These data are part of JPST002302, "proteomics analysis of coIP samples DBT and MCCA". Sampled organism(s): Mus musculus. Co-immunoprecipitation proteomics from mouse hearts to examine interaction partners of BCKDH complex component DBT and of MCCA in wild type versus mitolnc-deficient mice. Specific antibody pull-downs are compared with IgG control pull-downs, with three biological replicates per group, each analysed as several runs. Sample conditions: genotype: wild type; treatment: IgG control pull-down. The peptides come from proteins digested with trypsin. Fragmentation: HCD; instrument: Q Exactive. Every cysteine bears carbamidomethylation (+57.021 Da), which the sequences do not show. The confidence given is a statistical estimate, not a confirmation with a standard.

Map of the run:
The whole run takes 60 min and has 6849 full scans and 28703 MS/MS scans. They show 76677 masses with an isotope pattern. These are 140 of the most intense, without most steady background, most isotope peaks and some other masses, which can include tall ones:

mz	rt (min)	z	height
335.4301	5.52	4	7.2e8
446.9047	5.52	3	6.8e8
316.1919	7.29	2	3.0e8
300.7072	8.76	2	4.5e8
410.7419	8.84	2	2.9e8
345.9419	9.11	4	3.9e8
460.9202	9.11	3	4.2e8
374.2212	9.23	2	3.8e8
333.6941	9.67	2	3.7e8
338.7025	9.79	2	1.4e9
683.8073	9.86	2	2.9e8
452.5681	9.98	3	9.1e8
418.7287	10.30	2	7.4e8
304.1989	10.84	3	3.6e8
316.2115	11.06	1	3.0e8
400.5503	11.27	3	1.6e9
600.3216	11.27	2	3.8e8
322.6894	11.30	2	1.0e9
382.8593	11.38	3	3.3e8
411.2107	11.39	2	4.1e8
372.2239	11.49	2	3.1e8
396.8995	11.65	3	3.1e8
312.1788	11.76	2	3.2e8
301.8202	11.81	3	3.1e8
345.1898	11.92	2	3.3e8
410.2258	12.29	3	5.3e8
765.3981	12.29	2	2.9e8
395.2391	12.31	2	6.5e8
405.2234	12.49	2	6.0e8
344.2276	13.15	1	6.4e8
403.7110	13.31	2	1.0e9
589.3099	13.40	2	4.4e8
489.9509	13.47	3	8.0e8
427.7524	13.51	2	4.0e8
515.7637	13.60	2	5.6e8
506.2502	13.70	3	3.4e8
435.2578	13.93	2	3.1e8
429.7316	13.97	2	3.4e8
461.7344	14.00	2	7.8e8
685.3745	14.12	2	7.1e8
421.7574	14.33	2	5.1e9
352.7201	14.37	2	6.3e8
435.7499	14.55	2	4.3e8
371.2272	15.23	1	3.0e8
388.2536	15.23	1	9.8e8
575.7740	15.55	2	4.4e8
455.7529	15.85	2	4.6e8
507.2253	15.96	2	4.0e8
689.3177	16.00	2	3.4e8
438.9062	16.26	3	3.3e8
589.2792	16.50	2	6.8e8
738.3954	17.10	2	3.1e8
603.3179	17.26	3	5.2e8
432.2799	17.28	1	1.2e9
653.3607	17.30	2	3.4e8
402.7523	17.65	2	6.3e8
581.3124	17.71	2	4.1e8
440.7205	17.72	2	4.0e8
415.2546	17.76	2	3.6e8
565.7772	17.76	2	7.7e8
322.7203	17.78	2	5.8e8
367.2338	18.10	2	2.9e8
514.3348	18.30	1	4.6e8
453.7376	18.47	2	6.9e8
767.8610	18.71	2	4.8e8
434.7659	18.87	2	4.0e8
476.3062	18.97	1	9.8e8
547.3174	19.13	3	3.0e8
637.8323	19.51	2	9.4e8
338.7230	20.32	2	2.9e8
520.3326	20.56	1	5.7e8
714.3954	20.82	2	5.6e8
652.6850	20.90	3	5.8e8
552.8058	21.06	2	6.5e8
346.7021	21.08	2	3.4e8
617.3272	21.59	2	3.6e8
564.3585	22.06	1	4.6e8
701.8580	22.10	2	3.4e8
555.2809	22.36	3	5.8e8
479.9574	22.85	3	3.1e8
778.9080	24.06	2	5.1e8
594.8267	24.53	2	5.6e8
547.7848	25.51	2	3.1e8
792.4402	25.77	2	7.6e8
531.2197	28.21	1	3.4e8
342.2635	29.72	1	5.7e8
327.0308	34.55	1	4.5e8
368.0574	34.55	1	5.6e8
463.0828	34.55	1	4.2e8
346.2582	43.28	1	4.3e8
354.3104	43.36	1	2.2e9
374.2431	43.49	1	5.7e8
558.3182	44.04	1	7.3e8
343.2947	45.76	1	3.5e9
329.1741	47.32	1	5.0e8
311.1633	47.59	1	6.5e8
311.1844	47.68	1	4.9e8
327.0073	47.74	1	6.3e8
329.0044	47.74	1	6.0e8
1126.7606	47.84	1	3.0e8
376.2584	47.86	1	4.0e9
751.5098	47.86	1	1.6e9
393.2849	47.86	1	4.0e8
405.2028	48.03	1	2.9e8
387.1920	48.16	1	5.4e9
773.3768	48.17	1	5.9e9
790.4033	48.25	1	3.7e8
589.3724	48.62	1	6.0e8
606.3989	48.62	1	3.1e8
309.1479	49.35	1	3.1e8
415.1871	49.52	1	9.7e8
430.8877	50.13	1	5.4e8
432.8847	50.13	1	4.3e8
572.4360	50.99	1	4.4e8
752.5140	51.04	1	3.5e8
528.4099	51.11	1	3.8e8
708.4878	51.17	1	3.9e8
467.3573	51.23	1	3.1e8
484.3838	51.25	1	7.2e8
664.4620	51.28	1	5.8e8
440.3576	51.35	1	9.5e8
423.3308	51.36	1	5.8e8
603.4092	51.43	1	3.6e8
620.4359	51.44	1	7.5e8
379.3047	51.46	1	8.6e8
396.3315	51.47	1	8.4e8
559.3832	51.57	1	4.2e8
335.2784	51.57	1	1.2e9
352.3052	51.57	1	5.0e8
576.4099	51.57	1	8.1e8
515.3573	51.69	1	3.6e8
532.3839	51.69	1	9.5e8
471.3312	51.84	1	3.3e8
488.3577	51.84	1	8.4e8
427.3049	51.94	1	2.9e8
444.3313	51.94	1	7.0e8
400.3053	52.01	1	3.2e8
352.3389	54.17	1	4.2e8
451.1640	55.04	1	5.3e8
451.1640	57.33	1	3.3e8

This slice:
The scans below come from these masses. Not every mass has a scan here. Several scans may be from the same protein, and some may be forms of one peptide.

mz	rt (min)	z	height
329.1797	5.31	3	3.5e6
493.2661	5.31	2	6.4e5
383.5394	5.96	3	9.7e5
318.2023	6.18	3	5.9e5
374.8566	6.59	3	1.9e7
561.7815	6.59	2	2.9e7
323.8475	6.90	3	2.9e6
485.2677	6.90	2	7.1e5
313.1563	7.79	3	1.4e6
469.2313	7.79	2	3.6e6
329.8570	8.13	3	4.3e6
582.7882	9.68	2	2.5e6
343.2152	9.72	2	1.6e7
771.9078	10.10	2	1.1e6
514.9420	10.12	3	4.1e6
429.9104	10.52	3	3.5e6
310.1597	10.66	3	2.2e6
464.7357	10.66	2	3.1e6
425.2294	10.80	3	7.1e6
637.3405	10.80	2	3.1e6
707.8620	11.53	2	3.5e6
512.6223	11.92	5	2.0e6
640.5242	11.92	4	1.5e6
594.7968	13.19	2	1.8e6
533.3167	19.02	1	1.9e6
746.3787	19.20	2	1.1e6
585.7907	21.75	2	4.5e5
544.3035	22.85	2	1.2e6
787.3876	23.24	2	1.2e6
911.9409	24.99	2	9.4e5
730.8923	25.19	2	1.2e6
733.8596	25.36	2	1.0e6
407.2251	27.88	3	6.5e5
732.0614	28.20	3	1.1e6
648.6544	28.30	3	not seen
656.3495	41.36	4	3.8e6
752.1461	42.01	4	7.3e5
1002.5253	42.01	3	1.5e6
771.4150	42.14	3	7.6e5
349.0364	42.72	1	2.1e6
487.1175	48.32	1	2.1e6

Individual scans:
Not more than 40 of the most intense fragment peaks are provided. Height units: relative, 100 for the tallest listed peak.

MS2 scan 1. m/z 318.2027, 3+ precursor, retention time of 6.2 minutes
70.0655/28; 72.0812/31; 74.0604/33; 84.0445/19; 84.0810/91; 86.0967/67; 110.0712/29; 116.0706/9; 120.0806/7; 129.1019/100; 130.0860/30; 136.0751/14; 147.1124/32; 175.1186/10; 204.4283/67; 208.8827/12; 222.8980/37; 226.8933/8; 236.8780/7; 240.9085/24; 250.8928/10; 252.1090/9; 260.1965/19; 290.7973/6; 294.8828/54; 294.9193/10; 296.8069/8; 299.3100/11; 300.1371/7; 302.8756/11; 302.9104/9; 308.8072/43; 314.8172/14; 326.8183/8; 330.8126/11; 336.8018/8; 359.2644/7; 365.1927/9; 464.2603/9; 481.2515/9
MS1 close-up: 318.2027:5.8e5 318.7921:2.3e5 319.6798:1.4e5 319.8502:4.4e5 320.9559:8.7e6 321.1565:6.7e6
Interpreted peaks:
147.1124 → y(1)
74.0604 → y(1)^2
260.1965 → y(2)
359.2644 → y(3)
481.2515 → b(5)
129.1019 → y(1)-18
130.0860 → y(1)-17
252.1090 → internal GGH
365.1927 → internal GGHL
72.0812 → imm. V
84.0810 → imm. K-17
86.0967 → imm. L/I
110.0712 → imm. H
Sequence: TKGGHLVLK - 95%
Protein: Transmembrane protein 143 (Tmem143, Q8VD26)

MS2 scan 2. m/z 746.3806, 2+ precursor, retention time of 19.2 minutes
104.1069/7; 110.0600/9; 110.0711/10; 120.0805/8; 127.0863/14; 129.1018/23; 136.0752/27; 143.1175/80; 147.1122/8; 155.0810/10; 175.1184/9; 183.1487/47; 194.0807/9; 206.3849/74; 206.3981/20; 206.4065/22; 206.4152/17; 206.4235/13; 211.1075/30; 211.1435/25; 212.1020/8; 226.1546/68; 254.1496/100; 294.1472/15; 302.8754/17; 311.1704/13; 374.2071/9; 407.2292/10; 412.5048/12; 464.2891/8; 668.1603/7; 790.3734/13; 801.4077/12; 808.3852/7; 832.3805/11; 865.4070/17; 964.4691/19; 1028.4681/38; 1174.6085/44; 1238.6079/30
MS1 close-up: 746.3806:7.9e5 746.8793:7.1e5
Interpreted peaks:
147.1122 → y(1)
294.1472 → y(2)
407.2292 → y(3)
808.3852 → y(7)
865.4070 → y(8)
1028.4681 → y(9)
1238.6079 → y(11)
254.1496 → b(2)
464.2891 → b(4)
129.1018 → y(1)-18
790.3734 → y(7)-18
801.4077 → y(8)-64
964.4691 → y(9)-64
1174.6085 → y(11)-64
226.1546 → a(2)
374.2071 → internal PIY
136.0752 → imm. Y
Sequence: [Delta:H(2)C(2)]-VQPIYGGTNEIM[Oxidation]K - 90%
Protein: Long-chain specific acyl-CoA dehydrogenase, mitochondrial (Acadl, P51174)

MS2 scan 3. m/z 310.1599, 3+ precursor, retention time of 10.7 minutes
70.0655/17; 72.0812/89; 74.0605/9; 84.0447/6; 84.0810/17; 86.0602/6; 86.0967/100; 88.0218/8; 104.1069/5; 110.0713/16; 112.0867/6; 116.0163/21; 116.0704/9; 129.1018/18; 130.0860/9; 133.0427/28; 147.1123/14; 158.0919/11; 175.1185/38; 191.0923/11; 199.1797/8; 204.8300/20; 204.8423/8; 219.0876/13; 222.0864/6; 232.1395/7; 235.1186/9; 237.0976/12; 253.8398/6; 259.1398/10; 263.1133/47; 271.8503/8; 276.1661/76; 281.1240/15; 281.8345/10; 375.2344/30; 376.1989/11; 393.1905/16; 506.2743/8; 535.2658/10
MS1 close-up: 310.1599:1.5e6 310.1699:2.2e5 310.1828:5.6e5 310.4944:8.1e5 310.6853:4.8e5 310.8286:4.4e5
Interpreted peaks:
175.1185 → y(1)
276.1661 → y(2)
375.2344 → y(3)
535.2658 → y(4)
281.1240 → b(2)
158.0919 → y(1)-17
259.1398 → y(2)-17
263.1133 → b(2)-18
376.1989 → b(3)-18
116.0704 → a(1)
72.0812 → imm. V
74.0605 → imm. T
86.0967 → imm. L/I
110.0713 → imm. H
112.0867 → imm. R-17
133.0427 → imm. C(cam)
Sequence: [Acetyl]-THICVTR - 90%
Protein: Long-chain specific acyl-CoA dehydrogenase, mitochondrial (Acadl, P51174)

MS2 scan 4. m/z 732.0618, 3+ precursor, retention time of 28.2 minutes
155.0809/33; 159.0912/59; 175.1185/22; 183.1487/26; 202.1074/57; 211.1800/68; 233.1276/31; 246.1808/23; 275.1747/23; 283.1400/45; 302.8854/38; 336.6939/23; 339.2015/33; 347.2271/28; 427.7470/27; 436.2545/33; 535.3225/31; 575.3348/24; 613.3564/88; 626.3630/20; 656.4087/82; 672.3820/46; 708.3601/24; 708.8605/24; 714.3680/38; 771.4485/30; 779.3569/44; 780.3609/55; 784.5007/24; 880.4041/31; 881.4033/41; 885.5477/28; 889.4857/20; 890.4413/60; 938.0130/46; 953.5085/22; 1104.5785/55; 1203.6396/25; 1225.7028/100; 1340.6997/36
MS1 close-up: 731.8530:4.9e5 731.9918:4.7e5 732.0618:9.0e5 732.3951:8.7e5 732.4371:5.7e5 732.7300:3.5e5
Interpreted peaks:
246.1808 → y(2)
347.2271 → y(3)
575.3348 → y(5)
890.4413 → y(8)
1104.5785 → y(10)
1203.6396 → y(11)
1340.6997 → y(12)
889.4857 → y(16)^2
938.0130 → y(17)^2
339.2015 → internal PIQ
436.2545 → internal PPIQ
535.3225 → internal PPIQV
672.3820 → internal PPIQVH
Sequence: GVYPPIQVHVTLGEEDLTVK - 90%
Protein: [Pyruvate dehydrogenase (acetyl-transferring)] kinase isozyme 1, mitochondrial (Pdk1, Q8BFP9)

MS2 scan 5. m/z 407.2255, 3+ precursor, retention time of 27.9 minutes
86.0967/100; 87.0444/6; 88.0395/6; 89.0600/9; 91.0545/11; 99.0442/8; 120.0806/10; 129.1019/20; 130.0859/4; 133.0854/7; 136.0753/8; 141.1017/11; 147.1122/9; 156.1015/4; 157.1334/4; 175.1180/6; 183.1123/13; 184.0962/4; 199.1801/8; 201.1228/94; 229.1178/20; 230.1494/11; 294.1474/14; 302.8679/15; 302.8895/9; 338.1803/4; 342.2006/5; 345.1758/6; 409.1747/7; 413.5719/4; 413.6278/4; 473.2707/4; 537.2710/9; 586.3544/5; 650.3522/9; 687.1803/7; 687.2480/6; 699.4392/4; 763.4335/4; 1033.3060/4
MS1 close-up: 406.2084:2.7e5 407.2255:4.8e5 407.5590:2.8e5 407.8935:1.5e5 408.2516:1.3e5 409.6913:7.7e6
Interpreted peaks:
147.1122 → y(1)
294.1474 → y(2)
409.1747 → y(3)
537.2710 → y(4)
650.3522 → y(5)
763.4335 → y(6)
229.1178 → b(2)
342.2006 → b(3)
129.1019 → y(1)-18
130.0859 → y(1)-17
230.1494 → y(2)-64
345.1758 → y(3)-64
473.2707 → y(4)-64
586.3544 → y(5)-64
699.4392 → y(6)-64
88.0395 → a(1)
201.1228 → a(2)
86.0967 → imm. L/I
Sequence: DLLDIIKDM[Oxidation]K - 99%
Protein: Small ribosomal subunit protein mS31 (Mrps31, Q61733)

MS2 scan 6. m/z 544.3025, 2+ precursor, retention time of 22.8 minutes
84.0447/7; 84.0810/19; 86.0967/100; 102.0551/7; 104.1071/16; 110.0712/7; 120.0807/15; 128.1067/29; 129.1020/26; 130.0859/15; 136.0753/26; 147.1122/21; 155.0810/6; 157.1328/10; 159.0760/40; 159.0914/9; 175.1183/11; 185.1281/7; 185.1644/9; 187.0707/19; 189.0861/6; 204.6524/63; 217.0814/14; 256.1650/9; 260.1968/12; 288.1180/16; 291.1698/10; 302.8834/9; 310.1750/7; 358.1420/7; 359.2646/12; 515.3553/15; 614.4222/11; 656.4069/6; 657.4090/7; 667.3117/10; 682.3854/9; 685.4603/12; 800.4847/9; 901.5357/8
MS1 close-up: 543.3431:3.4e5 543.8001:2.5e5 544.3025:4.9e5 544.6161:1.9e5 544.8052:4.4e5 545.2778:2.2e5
Interpreted peaks:
147.1122 → y(1)
260.1968 → y(2)
359.2646 → y(3)
515.3553 → y(5)
614.4222 → y(6)
685.4603 → y(7)
800.4847 → y(8)
901.5357 → y(9)
187.0707 → b(2)
288.1180 → b(3)
129.1020 → y(1)-18
130.0859 → y(1)-17
159.0760 → a(2)
189.0861 → internal TD-28
217.0814 → internal TD
256.1650 → internal VGV
84.0810 → imm. K-17
86.0967 → imm. L/I
Sequence: N[Deamidated]ATDAVGVVLK - 98%
Protein: Small ribosomal subunit protein mS29 (Dap3, Q9ER88)

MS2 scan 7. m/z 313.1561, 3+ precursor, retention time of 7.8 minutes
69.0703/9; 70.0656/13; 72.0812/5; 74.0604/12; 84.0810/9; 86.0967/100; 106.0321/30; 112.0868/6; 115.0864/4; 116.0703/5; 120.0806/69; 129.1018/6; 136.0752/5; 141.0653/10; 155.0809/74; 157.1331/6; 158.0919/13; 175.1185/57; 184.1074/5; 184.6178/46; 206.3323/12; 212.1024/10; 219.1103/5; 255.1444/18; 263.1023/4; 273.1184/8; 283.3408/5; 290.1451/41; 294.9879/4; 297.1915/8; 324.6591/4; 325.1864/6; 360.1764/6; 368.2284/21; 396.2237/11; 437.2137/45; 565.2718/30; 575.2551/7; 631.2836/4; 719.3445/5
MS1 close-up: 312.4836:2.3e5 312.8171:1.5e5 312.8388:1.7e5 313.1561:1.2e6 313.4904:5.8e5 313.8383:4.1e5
Interpreted peaks:
175.1185 → y(1)
324.6591 → y(5)^2
719.3445 → y(6)
360.1764 → y(6)^2
219.1103 → b(2)
290.1451 → b(3)
158.0919 → y(1)-17
273.1184 → y(2)-17
631.2836 → y(5)-17
72.0812 → imm. V
112.0868 → imm. R-17
120.0806 → imm. F
Sequence: FAACVVDR - 90%
Protein: Neuronal acetylcholine receptor subunit alpha-7 (Chrna7, P49582)

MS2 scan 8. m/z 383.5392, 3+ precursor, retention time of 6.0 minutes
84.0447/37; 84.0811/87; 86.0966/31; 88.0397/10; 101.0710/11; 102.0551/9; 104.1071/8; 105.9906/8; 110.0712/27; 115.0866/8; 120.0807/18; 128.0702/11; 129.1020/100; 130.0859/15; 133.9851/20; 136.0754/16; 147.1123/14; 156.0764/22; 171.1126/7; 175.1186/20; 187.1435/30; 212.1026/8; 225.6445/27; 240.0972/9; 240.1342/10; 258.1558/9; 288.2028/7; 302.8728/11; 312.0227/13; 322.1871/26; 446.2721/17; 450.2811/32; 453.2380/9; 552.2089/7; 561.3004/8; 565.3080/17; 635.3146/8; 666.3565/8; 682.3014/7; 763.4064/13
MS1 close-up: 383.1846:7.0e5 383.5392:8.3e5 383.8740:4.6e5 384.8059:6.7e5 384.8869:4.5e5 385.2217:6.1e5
Interpreted peaks:
147.1123 → y(1)
450.2811 → y(3)
225.6445 → y(3)^2
565.3080 → y(4)
666.3565 → y(5)
763.4064 → y(6)
129.1020 → y(1)-18
130.0859 → y(1)-17
240.0972 → b(2)-18
682.3014 → b(6)-17
101.0710 → a(1)
84.0447 → imm. E-18
84.0811 → imm. K-17
88.0397 → imm. D
102.0551 → imm. E
120.0807 → imm. F
Sequence: QEKPTDFRK - 99%
Protein: Small ribosomal subunit protein mS31 (Mrps31, Q61733)

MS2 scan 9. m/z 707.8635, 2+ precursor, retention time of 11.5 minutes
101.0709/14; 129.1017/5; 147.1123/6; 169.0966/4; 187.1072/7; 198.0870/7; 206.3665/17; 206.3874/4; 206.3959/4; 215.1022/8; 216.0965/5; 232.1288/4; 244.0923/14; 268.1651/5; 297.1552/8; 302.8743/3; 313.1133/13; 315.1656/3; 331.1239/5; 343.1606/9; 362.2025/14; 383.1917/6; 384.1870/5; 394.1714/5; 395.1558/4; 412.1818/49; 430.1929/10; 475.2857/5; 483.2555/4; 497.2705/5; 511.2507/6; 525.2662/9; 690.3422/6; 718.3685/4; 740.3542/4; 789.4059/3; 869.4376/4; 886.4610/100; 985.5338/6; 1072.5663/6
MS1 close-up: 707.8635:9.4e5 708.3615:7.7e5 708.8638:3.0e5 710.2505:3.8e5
Interpreted peaks:
147.1123 → y(1)
362.2025 → y(3)
475.2857 → y(4)
718.3685 → y(6)
789.4059 → y(7)
886.4610 → y(8)
985.5338 → y(9)
1072.5663 → y(10)
215.1022 → b(2)
343.1606 → b(3)
430.1929 → b(4)
129.1017 → y(1)-18
869.4376 → y(8)-17
412.1818 → b(4)-18
511.2507 → b(5)-18
187.1072 → a(2)
315.1656 → a(3)
169.0966 → internal PA
198.0870 → internal QS-18
216.0965 → internal QS
244.0923 → internal DQ
268.1651 → internal VPA
313.1133 → internal DQS-18
331.1239 → internal DQS
525.2662 → internal PANEI
101.0709 → imm. Q
Sequence: VDQSVPANEISQK - 99%
Protein: Small ribosomal subunit protein mS31 (Mrps31, Q61733)

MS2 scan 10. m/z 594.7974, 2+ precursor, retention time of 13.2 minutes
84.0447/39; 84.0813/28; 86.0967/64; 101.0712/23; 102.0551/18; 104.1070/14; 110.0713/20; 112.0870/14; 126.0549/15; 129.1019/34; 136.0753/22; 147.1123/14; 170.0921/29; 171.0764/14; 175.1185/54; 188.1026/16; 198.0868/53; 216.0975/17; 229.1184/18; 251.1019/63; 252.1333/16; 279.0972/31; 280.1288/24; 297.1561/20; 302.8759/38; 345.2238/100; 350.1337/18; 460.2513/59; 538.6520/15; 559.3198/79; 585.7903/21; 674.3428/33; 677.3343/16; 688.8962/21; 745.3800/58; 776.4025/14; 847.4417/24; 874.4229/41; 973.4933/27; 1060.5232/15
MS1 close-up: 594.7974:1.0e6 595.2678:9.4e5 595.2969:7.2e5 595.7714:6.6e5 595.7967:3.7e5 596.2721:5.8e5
Interpreted peaks:
175.1185 → y(1)
345.2238 → y(3)
460.2513 → y(4)
745.3800 → y(7)
874.4229 → y(8)
973.4933 → y(9)
1060.5232 → y(10)
216.0975 → b(2)
198.0868 → b(2)-18
297.1561 → b(3)-18
101.0712 → a(1)
188.1026 → a(2)
585.7903 → parent-18^2
229.1184 → internal VE
84.0447 → imm. E-18
86.0967 → imm. L/I
102.0551 → imm. E
112.0870 → imm. R-17
Sequence: QSVEGDIN[Deamidated]GLR - 99%
Protein: Keratin, type I cytoskeletal 16 (Krt16, Q9Z2K1) (or a close relative), a common contaminant

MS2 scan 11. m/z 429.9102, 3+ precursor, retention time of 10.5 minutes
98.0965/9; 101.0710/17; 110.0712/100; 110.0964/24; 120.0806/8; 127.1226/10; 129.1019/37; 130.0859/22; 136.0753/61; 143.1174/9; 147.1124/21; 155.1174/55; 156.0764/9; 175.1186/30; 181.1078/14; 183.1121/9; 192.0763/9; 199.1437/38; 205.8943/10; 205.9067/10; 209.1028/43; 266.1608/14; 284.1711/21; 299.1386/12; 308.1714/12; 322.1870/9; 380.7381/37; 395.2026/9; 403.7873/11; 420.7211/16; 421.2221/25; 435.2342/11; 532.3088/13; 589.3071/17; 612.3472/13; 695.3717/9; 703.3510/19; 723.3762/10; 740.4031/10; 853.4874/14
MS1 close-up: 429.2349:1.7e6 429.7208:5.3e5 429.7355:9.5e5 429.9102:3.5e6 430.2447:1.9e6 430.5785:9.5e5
Interpreted peaks:
147.1124 → y(1)
284.1711 → y(2)
612.3472 → y(5)
740.4031 → y(6)
853.4874 → y(7)
435.2342 → b(4)
129.1019 → y(1)-18
130.0859 → y(1)-17
266.1608 → y(2)-18
395.2026 → y(3)-17
723.3762 → y(6)-17
199.1437 → a(2)
308.1714 → internal VAH
322.1870 → internal AHI
101.0710 → imm. Q
110.0712 → imm. H
Sequence: [Delta:H(2)C(2)]-TVAHIQTVQHK - 65%
Protein: Long-chain specific acyl-CoA dehydrogenase, mitochondrial (Acadl, P51174), if the peptide is right

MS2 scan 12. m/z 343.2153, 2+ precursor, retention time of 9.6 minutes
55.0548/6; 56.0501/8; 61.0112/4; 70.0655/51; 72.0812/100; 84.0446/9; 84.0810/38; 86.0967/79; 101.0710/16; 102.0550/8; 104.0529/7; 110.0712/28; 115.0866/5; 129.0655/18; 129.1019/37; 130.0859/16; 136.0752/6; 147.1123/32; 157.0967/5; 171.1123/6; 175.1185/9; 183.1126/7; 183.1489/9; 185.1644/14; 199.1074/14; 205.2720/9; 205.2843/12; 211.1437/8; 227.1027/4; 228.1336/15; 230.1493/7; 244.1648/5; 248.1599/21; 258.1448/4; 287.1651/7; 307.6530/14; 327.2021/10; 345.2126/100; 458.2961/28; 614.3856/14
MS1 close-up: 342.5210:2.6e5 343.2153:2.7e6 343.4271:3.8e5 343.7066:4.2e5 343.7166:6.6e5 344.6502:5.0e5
Interpreted peaks:
147.1123 → y(1)
248.1599 → y(2)
345.2126 → y(3)
458.2961 → y(4)
614.3856 → y(6)
129.0655 → b(2)
228.1336 → b(3)
129.1019 → y(1)-18
130.0859 → y(1)-17
230.1493 → y(2)-18
327.2021 → y(3)-18
101.0710 → a(2)
157.0967 → internal GV
171.1123 → internal PT-28
183.1489 → internal LP-28
199.1074 → internal PT
211.1437 → internal LP
70.0655 → imm. P
72.0812 → imm. V
84.0810 → imm. K-17
86.0967 → imm. L/I
Sequence: AGVLPTK - 99%
Protein: Prostaglandin reductase-3 (Ptgr3, Q8BGC4)

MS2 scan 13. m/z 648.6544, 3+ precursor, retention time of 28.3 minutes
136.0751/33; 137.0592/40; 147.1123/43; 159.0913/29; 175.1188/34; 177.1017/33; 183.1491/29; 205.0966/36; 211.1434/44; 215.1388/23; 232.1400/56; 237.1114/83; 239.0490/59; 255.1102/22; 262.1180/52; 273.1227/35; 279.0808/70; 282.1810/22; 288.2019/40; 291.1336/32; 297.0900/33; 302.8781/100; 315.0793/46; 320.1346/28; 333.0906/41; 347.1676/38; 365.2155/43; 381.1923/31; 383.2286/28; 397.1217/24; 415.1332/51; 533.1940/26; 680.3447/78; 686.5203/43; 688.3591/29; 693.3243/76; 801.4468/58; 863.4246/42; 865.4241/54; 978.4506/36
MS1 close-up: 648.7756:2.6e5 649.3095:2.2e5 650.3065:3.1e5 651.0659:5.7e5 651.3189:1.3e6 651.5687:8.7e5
Interpreted peaks:
175.1188 → y(1)
232.1400 → y(2)
347.1676 → y(3)
680.3447 → y(6)
865.4241 → y(8)
205.0966 → b(2)
262.1180 → b(3)
177.1017 → a(2)
159.0913 → imm. W
Sequence: FGGFVAWNSLGQPHVN[Deamidated]GR - 90%
Protein: Protein phosphatase Mn(2+)-dependent 1K (Ppm1k, Q8BXN7)

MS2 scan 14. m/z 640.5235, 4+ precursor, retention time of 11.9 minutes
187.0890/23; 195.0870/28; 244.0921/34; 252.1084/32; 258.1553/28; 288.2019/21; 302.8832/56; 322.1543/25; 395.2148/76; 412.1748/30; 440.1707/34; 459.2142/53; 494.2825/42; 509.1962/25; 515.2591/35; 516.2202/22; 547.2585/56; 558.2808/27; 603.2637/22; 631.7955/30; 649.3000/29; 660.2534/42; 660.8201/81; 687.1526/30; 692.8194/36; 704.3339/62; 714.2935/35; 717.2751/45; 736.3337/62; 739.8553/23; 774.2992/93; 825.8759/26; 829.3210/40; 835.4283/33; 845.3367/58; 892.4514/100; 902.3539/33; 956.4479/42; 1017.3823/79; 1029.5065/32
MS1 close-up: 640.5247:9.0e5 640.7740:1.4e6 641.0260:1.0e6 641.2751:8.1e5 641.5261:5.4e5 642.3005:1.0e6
Interpreted peaks:
322.1543 → y(2)
459.2142 → y(3)
558.2808 → y(4)
956.4479 → y(8)
547.2585 → y(9)^2
649.3000 → y(11)^2
692.8194 → y(12)^2
736.3337 → y(13)^2
440.1707 → b(5)
660.2534 → b(7)
717.2751 → b(8)
774.2992 → b(9)
845.3367 → b(10)
902.3539 → b(11)
1017.3823 → b(12)
509.1962 → b(12)^2
258.1553 → y(2)-64
395.2148 → y(3)-64
494.2825 → y(4)-64
835.4283 → y(7)-64
892.4514 → y(8)-64
1029.5065 → y(9)-64
515.2591 → y(9)-64^2
660.8201 → y(12)-64^2
704.3339 → y(13)-64^2
412.1748 → a(5)
195.0870 → internal GH
244.0921 → internal AGD
252.1084 → internal GGH
Sequence: GMGGHGYGGAGDASSGFHGGHFVHM[Oxidation]R - 99%
Protein: Heterogeneous nuclear ribonucleoprotein H3 (Hnrnph3, D3Z3N4)

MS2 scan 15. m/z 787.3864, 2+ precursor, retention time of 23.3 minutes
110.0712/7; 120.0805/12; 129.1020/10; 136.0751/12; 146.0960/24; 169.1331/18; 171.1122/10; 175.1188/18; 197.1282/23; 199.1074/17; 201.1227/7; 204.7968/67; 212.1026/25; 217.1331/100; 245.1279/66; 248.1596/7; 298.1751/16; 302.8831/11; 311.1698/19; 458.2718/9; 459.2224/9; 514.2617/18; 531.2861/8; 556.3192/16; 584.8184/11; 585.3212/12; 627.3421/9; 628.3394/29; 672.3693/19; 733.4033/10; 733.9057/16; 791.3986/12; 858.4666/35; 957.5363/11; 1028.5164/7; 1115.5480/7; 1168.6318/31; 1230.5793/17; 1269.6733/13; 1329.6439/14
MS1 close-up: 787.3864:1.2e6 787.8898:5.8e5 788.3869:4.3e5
Interpreted peaks:
248.1596 → y(2)
514.2617 → y(4)
627.3421 → y(5)
1028.5164 → y(8)
1115.5480 → y(9)
1230.5793 → y(10)
1329.6439 → y(11)
245.1279 → b(2)
459.2224 → b(4)
129.1020 → y(1)-18
217.1331 → a(2)
110.0712 → imm. H
120.0805 → imm. F
Sequence: [Delta:H(2)C(2)]-AFVDSCLQLHETK - 60%
Protein: Long-chain specific acyl-CoA dehydrogenase, mitochondrial (Acadl, P51174), if the peptide is right

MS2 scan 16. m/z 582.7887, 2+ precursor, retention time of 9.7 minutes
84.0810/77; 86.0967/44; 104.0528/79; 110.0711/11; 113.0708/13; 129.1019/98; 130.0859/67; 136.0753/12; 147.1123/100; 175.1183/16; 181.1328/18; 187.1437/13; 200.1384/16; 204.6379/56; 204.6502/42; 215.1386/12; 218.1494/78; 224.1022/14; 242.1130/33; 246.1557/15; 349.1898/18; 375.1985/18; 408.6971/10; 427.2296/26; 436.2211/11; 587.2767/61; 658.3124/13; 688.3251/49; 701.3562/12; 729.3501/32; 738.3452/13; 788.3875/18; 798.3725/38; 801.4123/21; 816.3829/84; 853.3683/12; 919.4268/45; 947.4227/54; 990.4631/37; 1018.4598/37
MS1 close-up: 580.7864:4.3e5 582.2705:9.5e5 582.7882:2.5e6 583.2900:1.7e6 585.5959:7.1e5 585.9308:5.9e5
Interpreted peaks:
147.1123 → y(1)
218.1494 → y(2)
349.1898 → y(3)
436.2211 → y(4)
738.3452 → y(8)
853.3683 → y(9)
427.2296 → b(3)
658.3124 → b(6)
729.3501 → b(7)
816.3829 → b(8)
408.6971 → b(8)^2
947.4227 → b(9)
1018.4598 → b(10)
129.1019 → y(1)-18
130.0859 → y(1)-17
200.1384 → y(2)-18
798.3725 → b(8)-18
701.3562 → a(7)
788.3875 → a(8)
919.4268 → a(9)
990.4631 → a(10)
84.0810 → imm. K-17
86.0967 → imm. L/I
104.0528 → imm. M
Sequence: [Acetyl]-RLDSGSASMAK - 85%
Protein: Long-chain specific acyl-CoA dehydrogenase, mitochondrial (Acadl, P51174)

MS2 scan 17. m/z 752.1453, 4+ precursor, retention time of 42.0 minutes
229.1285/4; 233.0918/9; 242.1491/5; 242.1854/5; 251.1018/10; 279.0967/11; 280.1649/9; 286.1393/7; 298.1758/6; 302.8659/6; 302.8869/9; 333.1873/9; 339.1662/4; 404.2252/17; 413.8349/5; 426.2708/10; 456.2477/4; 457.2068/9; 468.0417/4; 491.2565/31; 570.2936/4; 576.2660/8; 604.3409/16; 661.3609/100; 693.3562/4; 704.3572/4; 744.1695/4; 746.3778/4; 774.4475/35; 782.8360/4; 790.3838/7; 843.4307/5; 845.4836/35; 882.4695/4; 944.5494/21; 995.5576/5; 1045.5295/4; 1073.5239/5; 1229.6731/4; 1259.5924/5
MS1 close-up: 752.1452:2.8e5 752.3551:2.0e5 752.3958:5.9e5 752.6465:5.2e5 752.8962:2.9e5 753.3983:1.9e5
Interpreted peaks:
333.1873 → y(3)
404.2252 → y(4)
491.2565 → y(5)
604.3409 → y(6)
661.3609 → y(7)
774.4475 → y(8)
845.4836 → y(9)
944.5494 → y(10)
1229.6731 → y(13)
279.0967 → b(2)
576.2660 → b(5)
704.3572 → b(6)
1045.5295 → b(9)
229.1285 → y(2)-17
251.1018 → a(2)
242.1491 → internal ALG
242.1854 → internal LK
280.1649 → internal PSL-18
286.1393 → internal DIG
298.1758 → internal PSL
426.2708 → internal PSLK
457.2068 → internal PPFD
570.2936 → internal PPFDI
Sequence: YDPSLKPPFDIGFEGIGEVVALGLSASAR - 90%
Protein: Prostaglandin reductase-3 (Ptgr3, Q8BGC4)

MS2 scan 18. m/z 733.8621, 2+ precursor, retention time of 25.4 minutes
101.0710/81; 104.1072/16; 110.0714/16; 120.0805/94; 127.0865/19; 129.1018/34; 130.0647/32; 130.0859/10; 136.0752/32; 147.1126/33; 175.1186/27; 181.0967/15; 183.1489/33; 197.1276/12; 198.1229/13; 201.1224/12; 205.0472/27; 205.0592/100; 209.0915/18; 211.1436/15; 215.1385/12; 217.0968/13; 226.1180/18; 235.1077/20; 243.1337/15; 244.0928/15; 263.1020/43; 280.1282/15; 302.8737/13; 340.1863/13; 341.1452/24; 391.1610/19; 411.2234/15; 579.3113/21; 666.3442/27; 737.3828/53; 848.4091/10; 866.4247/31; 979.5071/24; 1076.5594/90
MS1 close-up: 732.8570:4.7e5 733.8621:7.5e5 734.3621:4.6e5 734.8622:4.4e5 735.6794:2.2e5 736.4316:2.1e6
Interpreted peaks:
147.1126 → y(1)
579.3113 → y(4)
666.3442 → y(5)
737.3828 → y(6)
866.4247 → y(7)
979.5071 → y(8)
1076.5594 → y(9)
263.1020 → b(2)
391.1610 → b(3)
129.1018 → y(1)-18
130.0859 → y(1)-17
848.4091 → y(7)-18
235.1077 → a(2)
183.1489 → internal PL-28
198.1229 → internal QP-28
211.1436 → internal PL
215.1385 → internal LE-28
226.1180 → internal QP
243.1337 → internal LE
244.0928 → internal DQ
340.1863 → internal PLE
341.1452 → internal DQP
411.2234 → internal PLEA
101.0710 → imm. Q
120.0805 → imm. F
Sequence: FDQPLEASTW[Dioxidation]LK - 85%
Protein: Small ribosomal subunit protein mS29 (Dap3, Q9ER88)

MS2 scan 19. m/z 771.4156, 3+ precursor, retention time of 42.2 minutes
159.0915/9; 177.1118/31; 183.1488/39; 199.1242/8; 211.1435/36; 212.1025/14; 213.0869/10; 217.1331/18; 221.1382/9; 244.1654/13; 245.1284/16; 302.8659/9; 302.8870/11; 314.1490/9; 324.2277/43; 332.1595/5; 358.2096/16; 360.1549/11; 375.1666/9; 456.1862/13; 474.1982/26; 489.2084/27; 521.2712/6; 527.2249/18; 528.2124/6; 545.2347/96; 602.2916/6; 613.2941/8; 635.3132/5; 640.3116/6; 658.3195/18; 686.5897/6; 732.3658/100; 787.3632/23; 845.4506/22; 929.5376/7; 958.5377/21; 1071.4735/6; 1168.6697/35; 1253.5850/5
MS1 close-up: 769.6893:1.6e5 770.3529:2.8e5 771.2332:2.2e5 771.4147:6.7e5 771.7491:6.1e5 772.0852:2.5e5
Interpreted peaks:
244.1654 → y(2)
358.2096 → y(3)
521.2712 → y(4)
635.3132 → y(5)
732.3658 → y(6)
845.4506 → y(7)
958.5377 → y(8)
1168.6697 → y(10)
213.0869 → b(2)
360.1549 → b(3)
474.1982 → b(4)
545.2347 → b(5)
658.3195 → b(6)
787.3632 → b(7)
456.1862 → b(4)-18
527.2249 → b(5)-18
528.2124 → b(5)-17
640.3116 → b(6)-18
332.1595 → a(3)
183.1488 → internal LP-28
211.1435 → internal LP
212.1025 → internal PN
217.1331 → internal PF-28
245.1284 → internal PF
324.2277 → internal LPI
375.1666 → internal PNY
489.2084 → internal PNYN
Sequence: [Delta:H(2)C(2)]-EGFNALEPFLPILIPNYNPK - 90%
Protein: Small ribosomal subunit protein mS29 (Dap3, Q9ER88)

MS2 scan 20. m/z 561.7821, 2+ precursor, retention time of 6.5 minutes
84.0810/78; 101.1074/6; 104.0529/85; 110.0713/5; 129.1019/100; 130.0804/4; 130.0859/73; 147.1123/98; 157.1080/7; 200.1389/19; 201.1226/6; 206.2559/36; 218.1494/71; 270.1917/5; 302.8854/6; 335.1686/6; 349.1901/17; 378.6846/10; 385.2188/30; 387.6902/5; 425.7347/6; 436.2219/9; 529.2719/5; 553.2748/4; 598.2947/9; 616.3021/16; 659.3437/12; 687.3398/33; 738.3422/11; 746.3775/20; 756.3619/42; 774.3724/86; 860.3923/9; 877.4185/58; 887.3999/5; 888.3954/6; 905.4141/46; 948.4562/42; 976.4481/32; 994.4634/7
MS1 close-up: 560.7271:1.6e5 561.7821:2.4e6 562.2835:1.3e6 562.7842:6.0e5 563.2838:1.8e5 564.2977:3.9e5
Compared with scan 16, the neutral mass is about 42.01 Da lighter. Shared peaks include that scan's y(1), y(2), y(3), y(4) and y(8). Moved by the same mass, divided by the ion's charge: scan 16's b(3) to 385.2188, b(6) to 616.3021, b(7) to 687.3398, b(8) to 774.3724, b(8)^2 to 387.6902.
Interpreted peaks:
147.1123 → y(1)
218.1494 → y(2)
349.1901 → y(3)
436.2219 → y(4)
738.3422 → y(8)
270.1917 → b(2)
385.2188 → b(3)
529.2719 → b(5)
616.3021 → b(6)
687.3398 → b(7)
774.3724 → b(8)
387.6902 → b(8)^2
905.4141 → b(9)
976.4481 → b(10)
129.1019 → y(1)-18
130.0859 → y(1)-17
200.1389 → y(2)-18
201.1226 → y(2)-17
598.2947 → b(6)-18
335.1686 → b(7)-18^2
756.3619 → b(8)-18
378.6846 → b(8)-18^2
887.3999 → b(9)-18
659.3437 → a(7)
746.3775 → a(8)
877.4185 → a(9)
948.4562 → a(10)
84.0810 → imm. K-17
101.1074 → imm. K
104.0529 → imm. M
888.3954 → b(9)-18 isotope
Sequence: RLDSGSASMAK - 99%
Protein: Long-chain specific acyl-CoA dehydrogenase, mitochondrial (Acadl, P51174)

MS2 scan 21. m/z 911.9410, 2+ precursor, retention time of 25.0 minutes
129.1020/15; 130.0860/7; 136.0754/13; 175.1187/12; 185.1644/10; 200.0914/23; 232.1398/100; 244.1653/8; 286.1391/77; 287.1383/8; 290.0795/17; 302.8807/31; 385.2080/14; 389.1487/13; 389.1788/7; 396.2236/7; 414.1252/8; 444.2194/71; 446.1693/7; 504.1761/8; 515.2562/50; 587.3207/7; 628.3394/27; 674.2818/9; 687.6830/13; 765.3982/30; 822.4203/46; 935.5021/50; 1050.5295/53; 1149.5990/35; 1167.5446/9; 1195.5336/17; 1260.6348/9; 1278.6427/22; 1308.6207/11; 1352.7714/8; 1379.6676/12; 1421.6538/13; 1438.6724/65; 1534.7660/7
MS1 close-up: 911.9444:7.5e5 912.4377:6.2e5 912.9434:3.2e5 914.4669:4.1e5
Interpreted peaks:
175.1187 → y(1)
232.1398 → y(2)
444.2194 → y(4)
515.2562 → y(5)
628.3394 → y(6)
765.3982 → y(7)
822.4203 → y(8)
935.5021 → y(9)
1050.5295 → y(10)
1149.5990 → y(11)
1278.6427 → y(12)
1438.6724 → y(13)
286.1391 → b(3)
385.2080 → b(4)
674.2818 → b(6)
1195.5336 → b(11)
1308.6207 → b(12)
1379.6676 → b(13)
1260.6348 → y(12)-18
1421.6538 → y(13)-17
1167.5446 → a(11)
290.0795 → internal CE
389.1487 → internal VCE
504.1761 → internal CEVD
Sequence: GDLVCEVDLGHLAPDGR - 99%
Protein: Prostaglandin reductase-3 (Ptgr3, Q8BGC4)

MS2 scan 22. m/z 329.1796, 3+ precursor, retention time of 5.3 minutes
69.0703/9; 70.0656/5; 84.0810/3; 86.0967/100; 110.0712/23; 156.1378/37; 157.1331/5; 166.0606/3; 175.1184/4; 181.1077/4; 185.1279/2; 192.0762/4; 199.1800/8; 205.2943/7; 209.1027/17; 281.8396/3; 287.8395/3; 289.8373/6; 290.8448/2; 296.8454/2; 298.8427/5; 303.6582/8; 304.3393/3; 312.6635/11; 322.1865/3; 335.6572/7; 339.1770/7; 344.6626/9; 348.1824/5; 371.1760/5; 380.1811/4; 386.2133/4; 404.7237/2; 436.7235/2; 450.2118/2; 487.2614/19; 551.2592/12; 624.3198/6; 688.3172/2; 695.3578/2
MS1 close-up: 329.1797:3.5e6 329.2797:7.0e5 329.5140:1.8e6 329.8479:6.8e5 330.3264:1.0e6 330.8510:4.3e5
Interpreted peaks:
175.1184 → y(1)
450.2118 → y(3)
551.2592 → y(4)
688.3172 → y(5)
344.6626 → y(5)^2
380.1811 → y(6)^2
436.7235 → y(7)^2
386.2133 → y(3)-64
487.2614 → y(4)-64
624.3198 → y(5)-64
312.6635 → y(5)-64^2
335.6572 → y(5)-18^2
695.3578 → y(6)-64
348.1824 → y(6)-64^2
371.1760 → y(6)-18^2
404.7237 → y(7)-64^2
199.1800 → a(2)
157.1331 → internal IA-28
181.1077 → internal AH-28
185.1279 → internal IA
209.1027 → internal AH
322.1865 → internal IAH
86.0967 → imm. L/I
110.0712 → imm. H
Sequence: IIAHTQM[Oxidation]R - 99%
Protein: Large ribosomal subunit protein uL3 (Rpl3, P27659)

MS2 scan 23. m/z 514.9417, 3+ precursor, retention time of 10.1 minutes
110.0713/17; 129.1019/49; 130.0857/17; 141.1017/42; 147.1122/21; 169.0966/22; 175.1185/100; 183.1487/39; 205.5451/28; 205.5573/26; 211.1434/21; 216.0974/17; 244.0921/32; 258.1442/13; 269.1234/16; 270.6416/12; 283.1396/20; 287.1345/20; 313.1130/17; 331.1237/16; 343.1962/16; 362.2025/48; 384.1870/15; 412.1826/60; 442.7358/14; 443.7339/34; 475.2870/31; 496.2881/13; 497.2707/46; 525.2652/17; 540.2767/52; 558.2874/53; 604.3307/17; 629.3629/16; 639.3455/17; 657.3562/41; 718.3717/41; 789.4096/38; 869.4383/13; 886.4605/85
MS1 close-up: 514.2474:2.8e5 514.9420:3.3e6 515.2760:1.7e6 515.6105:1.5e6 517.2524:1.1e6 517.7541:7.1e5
Compared with scan 9, the neutral mass is about 128.09 Da heavier. The peaks in common include that scan's y(1), y(3), y(4), y(6), y(7) and y(8). Shifted by that mass: scan 9's b(2) to 343.1962 (b(3) here), b(4) to 558.2874 (b(5) here).
Interpreted peaks:
147.1122 → y(1)
362.2025 → y(3)
475.2870 → y(4)
604.3307 → y(5)
718.3717 → y(6)
789.4096 → y(7)
886.4605 → y(8)
443.7339 → y(8)^2
343.1962 → b(3)
558.2874 → b(5)
657.3562 → b(6)
129.1019 → y(1)-18
130.0857 → y(1)-17
258.1442 → y(2)-17
869.4383 → y(8)-17
211.1434 → b(2)-17
540.2767 → b(5)-18
270.6416 → b(5)-18^2
639.3455 → b(6)-18
629.3629 → a(6)
141.1017 → internal PA-28
169.0966 → internal PA
216.0974 → internal QS
244.0921 → internal DQ
283.1396 → internal PAN
313.1130 → internal DQS-18
331.1237 → internal DQS
412.1826 → internal PANE
525.2652 → internal PANEI
Sequence: KVDQSVPANEISQK - 99%
Protein: Small ribosomal subunit protein mS31 (Mrps31, Q61733)

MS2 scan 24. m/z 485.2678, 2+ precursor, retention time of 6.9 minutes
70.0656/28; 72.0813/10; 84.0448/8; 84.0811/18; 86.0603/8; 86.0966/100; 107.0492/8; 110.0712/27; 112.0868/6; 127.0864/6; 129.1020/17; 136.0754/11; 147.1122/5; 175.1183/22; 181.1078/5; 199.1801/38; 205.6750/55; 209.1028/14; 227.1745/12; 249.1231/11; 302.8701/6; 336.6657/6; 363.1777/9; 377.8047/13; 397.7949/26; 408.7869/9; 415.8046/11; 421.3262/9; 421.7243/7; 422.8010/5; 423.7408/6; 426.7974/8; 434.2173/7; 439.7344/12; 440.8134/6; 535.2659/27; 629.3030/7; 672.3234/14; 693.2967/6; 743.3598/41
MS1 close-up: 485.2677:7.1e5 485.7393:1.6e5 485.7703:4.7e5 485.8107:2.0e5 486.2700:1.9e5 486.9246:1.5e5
Compared with scan 22, the neutral mass is about 16.00 Da lighter. Shared peaks include scan 22's y(1). Shifted by that mass, divided by the ion's charge: scan 22's y(3) to 434.2173, y(4) to 535.2659, y(5) to 672.3234, y(5)^2 to 336.6657.
Interpreted peaks:
175.1183 → y(1)
434.2173 → y(3)
535.2659 → y(4)
672.3234 → y(5)
336.6657 → y(5)^2
743.3598 → y(6)
227.1745 → b(2)
363.1777 → y(6)-18^2
199.1801 → a(2)
181.1078 → internal AH-28
209.1028 → internal AH
84.0448 → imm. Q-17
86.0966 → imm. L/I
110.0712 → imm. H
112.0868 → imm. R-17
Sequence: IIAHTQMR - 98%
Protein: Large ribosomal subunit protein uL3 (Rpl3, P27659)

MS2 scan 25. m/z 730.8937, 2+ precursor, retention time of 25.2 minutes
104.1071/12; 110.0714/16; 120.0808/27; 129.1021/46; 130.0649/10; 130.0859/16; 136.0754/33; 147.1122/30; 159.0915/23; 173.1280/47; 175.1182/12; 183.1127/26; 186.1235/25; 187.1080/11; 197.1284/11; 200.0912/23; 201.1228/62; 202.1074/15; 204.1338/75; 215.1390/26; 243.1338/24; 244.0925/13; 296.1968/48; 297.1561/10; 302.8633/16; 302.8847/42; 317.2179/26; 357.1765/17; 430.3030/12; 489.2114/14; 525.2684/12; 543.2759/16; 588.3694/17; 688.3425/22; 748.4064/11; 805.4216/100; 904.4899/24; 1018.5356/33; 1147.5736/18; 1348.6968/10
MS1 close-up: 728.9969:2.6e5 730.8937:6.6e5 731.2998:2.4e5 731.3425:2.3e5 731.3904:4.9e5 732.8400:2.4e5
Interpreted peaks:
147.1122 → y(1)
204.1338 → y(2)
317.2179 → y(3)
430.3030 → y(4)
588.3694 → y(6)
748.4064 → y(7)
805.4216 → y(8)
904.4899 → y(9)
1018.5356 → y(10)
1147.5736 → y(11)
201.1228 → b(2)
129.1021 → y(1)-18
130.0859 → y(1)-17
186.1235 → y(2)-18
187.1080 → y(2)-17
183.1127 → b(2)-18
296.1968 → b(3)-18
173.1280 → a(2)
215.1390 → internal LE-28
243.1338 → internal LE
244.0925 → internal EN
357.1765 → internal LEN
Sequence: ISLENVGCASLIGK - 99%
Protein: Protein phosphatase Mn(2+)-dependent 1K (Ppm1k, Q8BXN7)

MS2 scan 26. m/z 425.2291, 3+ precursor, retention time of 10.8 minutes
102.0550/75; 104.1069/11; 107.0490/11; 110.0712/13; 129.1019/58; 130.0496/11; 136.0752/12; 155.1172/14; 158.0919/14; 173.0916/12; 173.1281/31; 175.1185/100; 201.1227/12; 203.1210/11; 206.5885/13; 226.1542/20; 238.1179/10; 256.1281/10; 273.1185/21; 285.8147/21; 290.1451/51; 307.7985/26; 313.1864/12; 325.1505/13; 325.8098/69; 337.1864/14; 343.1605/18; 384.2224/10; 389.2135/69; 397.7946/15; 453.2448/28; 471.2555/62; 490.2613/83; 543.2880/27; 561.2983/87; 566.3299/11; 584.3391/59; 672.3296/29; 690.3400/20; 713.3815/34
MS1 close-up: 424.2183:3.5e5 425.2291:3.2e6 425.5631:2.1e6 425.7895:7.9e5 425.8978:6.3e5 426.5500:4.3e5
Interpreted peaks:
175.1185 → y(1)
290.1451 → y(2)
389.2135 → y(3)
490.2613 → y(4)
561.2983 → y(5)
690.3400 → y(6)
226.1542 → b(2)
313.1864 → b(3)
384.2224 → b(4)
471.2555 → b(5)
584.3391 → b(6)
713.3815 → b(7)
158.0919 → y(1)-17
273.1185 → y(2)-17
543.2880 → y(5)-18
672.3296 → y(6)-18
453.2448 → b(5)-18
566.3299 → b(6)-18
173.0916 → internal AT
173.1281 → internal SL-28
201.1227 → internal SL
238.1179 → internal PSA-18
256.1281 → internal PSA
343.1605 → internal PSAS
102.0550 → imm. E
Sequence: KPSASLEATVDR - 99%
Protein: Small ribosomal subunit protein mS31 (Mrps31, Q61733)

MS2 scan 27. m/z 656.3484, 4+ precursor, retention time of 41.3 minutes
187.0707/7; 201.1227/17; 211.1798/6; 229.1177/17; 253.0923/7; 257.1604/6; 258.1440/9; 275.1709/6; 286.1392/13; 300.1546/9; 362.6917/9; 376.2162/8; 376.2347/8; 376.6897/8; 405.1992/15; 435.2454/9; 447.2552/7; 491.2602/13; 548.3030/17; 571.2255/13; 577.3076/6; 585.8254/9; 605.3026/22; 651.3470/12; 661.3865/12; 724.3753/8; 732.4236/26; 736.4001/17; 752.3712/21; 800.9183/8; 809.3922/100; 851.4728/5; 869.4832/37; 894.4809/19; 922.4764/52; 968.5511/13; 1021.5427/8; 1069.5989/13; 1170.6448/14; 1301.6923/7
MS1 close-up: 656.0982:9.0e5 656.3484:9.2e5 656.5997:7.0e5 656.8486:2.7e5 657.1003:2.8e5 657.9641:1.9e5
Interpreted peaks: no assignments
Sequence: none found

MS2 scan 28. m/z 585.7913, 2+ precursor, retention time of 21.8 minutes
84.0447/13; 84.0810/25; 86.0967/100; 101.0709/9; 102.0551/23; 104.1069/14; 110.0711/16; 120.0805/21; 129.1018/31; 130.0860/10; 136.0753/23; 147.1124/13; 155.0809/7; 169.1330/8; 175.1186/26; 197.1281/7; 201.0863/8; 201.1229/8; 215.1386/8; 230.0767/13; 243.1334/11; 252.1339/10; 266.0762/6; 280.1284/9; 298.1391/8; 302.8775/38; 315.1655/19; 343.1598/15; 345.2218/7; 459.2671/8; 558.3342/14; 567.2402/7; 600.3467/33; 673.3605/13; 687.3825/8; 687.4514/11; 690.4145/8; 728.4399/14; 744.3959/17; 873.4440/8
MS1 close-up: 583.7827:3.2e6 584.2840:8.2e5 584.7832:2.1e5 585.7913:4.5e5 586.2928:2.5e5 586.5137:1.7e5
Interpreted peaks:
175.1186 → y(1)
345.2218 → y(3)
459.2671 → y(4)
687.3825 → y(6)
744.3959 → y(7)
873.4440 → y(8)
298.1391 → b(3)
280.1284 → b(3)-18
84.0447 → a(1)
343.1598 → internal DIN
86.0967 → imm. L/I
101.0709 → imm. Q
102.0551 → imm. E
Sequence: [Gln->pyro-Glu]-QSVEGDINGLR - 99%
Protein: Keratin, type I cytoskeletal 16 (Krt16, Q9Z2K1) (or a close relative), a common contaminant

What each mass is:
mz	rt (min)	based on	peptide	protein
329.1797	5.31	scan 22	IIAHTQM[Oxidation]R	Rpl3
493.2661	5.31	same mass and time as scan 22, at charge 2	IIAHTQM[Oxidation]R	Rpl3
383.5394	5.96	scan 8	QEKPTDFRK	Mrps31
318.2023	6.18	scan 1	TKGGHLVLK	Tmem143
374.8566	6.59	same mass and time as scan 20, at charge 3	RLDSGSASMAK	Acadl
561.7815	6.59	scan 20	RLDSGSASMAK	Acadl
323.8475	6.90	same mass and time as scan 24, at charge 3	IIAHTQMR	Rpl3
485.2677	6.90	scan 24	IIAHTQMR	Rpl3
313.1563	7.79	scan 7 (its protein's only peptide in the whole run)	FAACVVDR	Chrna7 (rests on one peptide)
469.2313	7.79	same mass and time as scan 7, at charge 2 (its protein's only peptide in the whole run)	FAACVVDR	Chrna7 (rests on one peptide)
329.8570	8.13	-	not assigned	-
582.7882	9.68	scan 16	[Acetyl]-RLDSGSASMAK	Acadl
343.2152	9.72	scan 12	AGVLPTK	Ptgr3
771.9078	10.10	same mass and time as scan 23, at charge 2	KVDQSVPANEISQK	Mrps31
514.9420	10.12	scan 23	KVDQSVPANEISQK	Mrps31
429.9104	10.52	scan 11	[Delta:H(2)C(2)]-TVAHIQTVQHK (uncertain)	Acadl, if the peptide is right
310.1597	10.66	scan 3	[Acetyl]-THICVTR	Acadl
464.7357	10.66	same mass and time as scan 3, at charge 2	[Acetyl]-THICVTR	Acadl
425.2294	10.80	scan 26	KPSASLEATVDR	Mrps31
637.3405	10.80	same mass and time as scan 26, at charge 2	KPSASLEATVDR	Mrps31
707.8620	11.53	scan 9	VDQSVPANEISQK	Mrps31
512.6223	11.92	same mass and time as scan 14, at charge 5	GMGGHGYGGAGDASSGFHGGHFVHM[Oxidation]R	Hnrnph3
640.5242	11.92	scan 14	GMGGHGYGGAGDASSGFHGGHFVHM[Oxidation]R	Hnrnph3
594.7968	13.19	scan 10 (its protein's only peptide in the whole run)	QSVEGDIN[Deamidated]GLR	Krt16 (or a close relative), a contaminant (rests on one peptide)
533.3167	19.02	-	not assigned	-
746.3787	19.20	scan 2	[Delta:H(2)C(2)]-VQPIYGGTNEIM[Oxidation]K	Acadl
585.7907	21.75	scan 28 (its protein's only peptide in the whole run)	[Gln->pyro-Glu]-QSVEGDINGLR	Krt16 (or a close relative), a contaminant (rests on one peptide)
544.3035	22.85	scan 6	N[Deamidated]ATDAVGVVLK	Dap3
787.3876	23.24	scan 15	[Delta:H(2)C(2)]-AFVDSCLQLHETK (uncertain)	Acadl, if the peptide is right
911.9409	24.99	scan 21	GDLVCEVDLGHLAPDGR	Ptgr3
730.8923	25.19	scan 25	ISLENVGCASLIGK	Ppm1k
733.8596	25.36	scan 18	FDQPLEASTW[Dioxidation]LK	Dap3
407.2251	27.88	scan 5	DLLDIIKDM[Oxidation]K	Mrps31
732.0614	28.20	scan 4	GVYPPIQVHVTLGEEDLTVK	Pdk1
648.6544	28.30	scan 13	FGGFVAWNSLGQPHVN[Deamidated]GR	Ppm1k
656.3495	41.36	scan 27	not assigned	-
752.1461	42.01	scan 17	YDPSLKPPFDIGFEGIGEVVALGLSASAR	Ptgr3
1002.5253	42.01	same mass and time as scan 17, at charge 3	YDPSLKPPFDIGFEGIGEVVALGLSASAR	Ptgr3
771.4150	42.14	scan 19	[Delta:H(2)C(2)]-EGFNALEPFLPILIPNYNPK	Dap3
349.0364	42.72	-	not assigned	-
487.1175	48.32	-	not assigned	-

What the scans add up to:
- Scans 2, 3, 16 and 20: 3 peptides of Long-chain specific acyl-CoA dehydrogenase, mitochondrial (Acadl, P51174). These scans cover residues 339-345, 359-369 and 407-419 of its 430 residues. Scans 11 and 15 may belong here too.
- Scans 5, 8, 9, 23 and 26: 5 peptides of Small ribosomal subunit protein mS31 (Mrps31, Q61733). These scans cover residues 59-72, 87-96, 113-124 and 227-235 of its 384 residues.
- Scans 6, 18 and 19: 3 peptides of Small ribosomal subunit protein mS29 (Dap3, Q9ER88). These scans cover residues 171-182, 228-238 and 325-344 of its 391 residues.
- Scans 12, 17 and 21: 3 peptides of Prostaglandin reductase-3 (Ptgr3, Q8BGC4). These scans cover residues 86-114, 286-292 and 326-342 of its 377 residues.
- Scans 13 and 25: 2 peptides of Protein phosphatase Mn(2+)-dependent 1K (Ppm1k, Q8BXN7). These scans cover residues 90-103 and 240-257 of its 372 residues.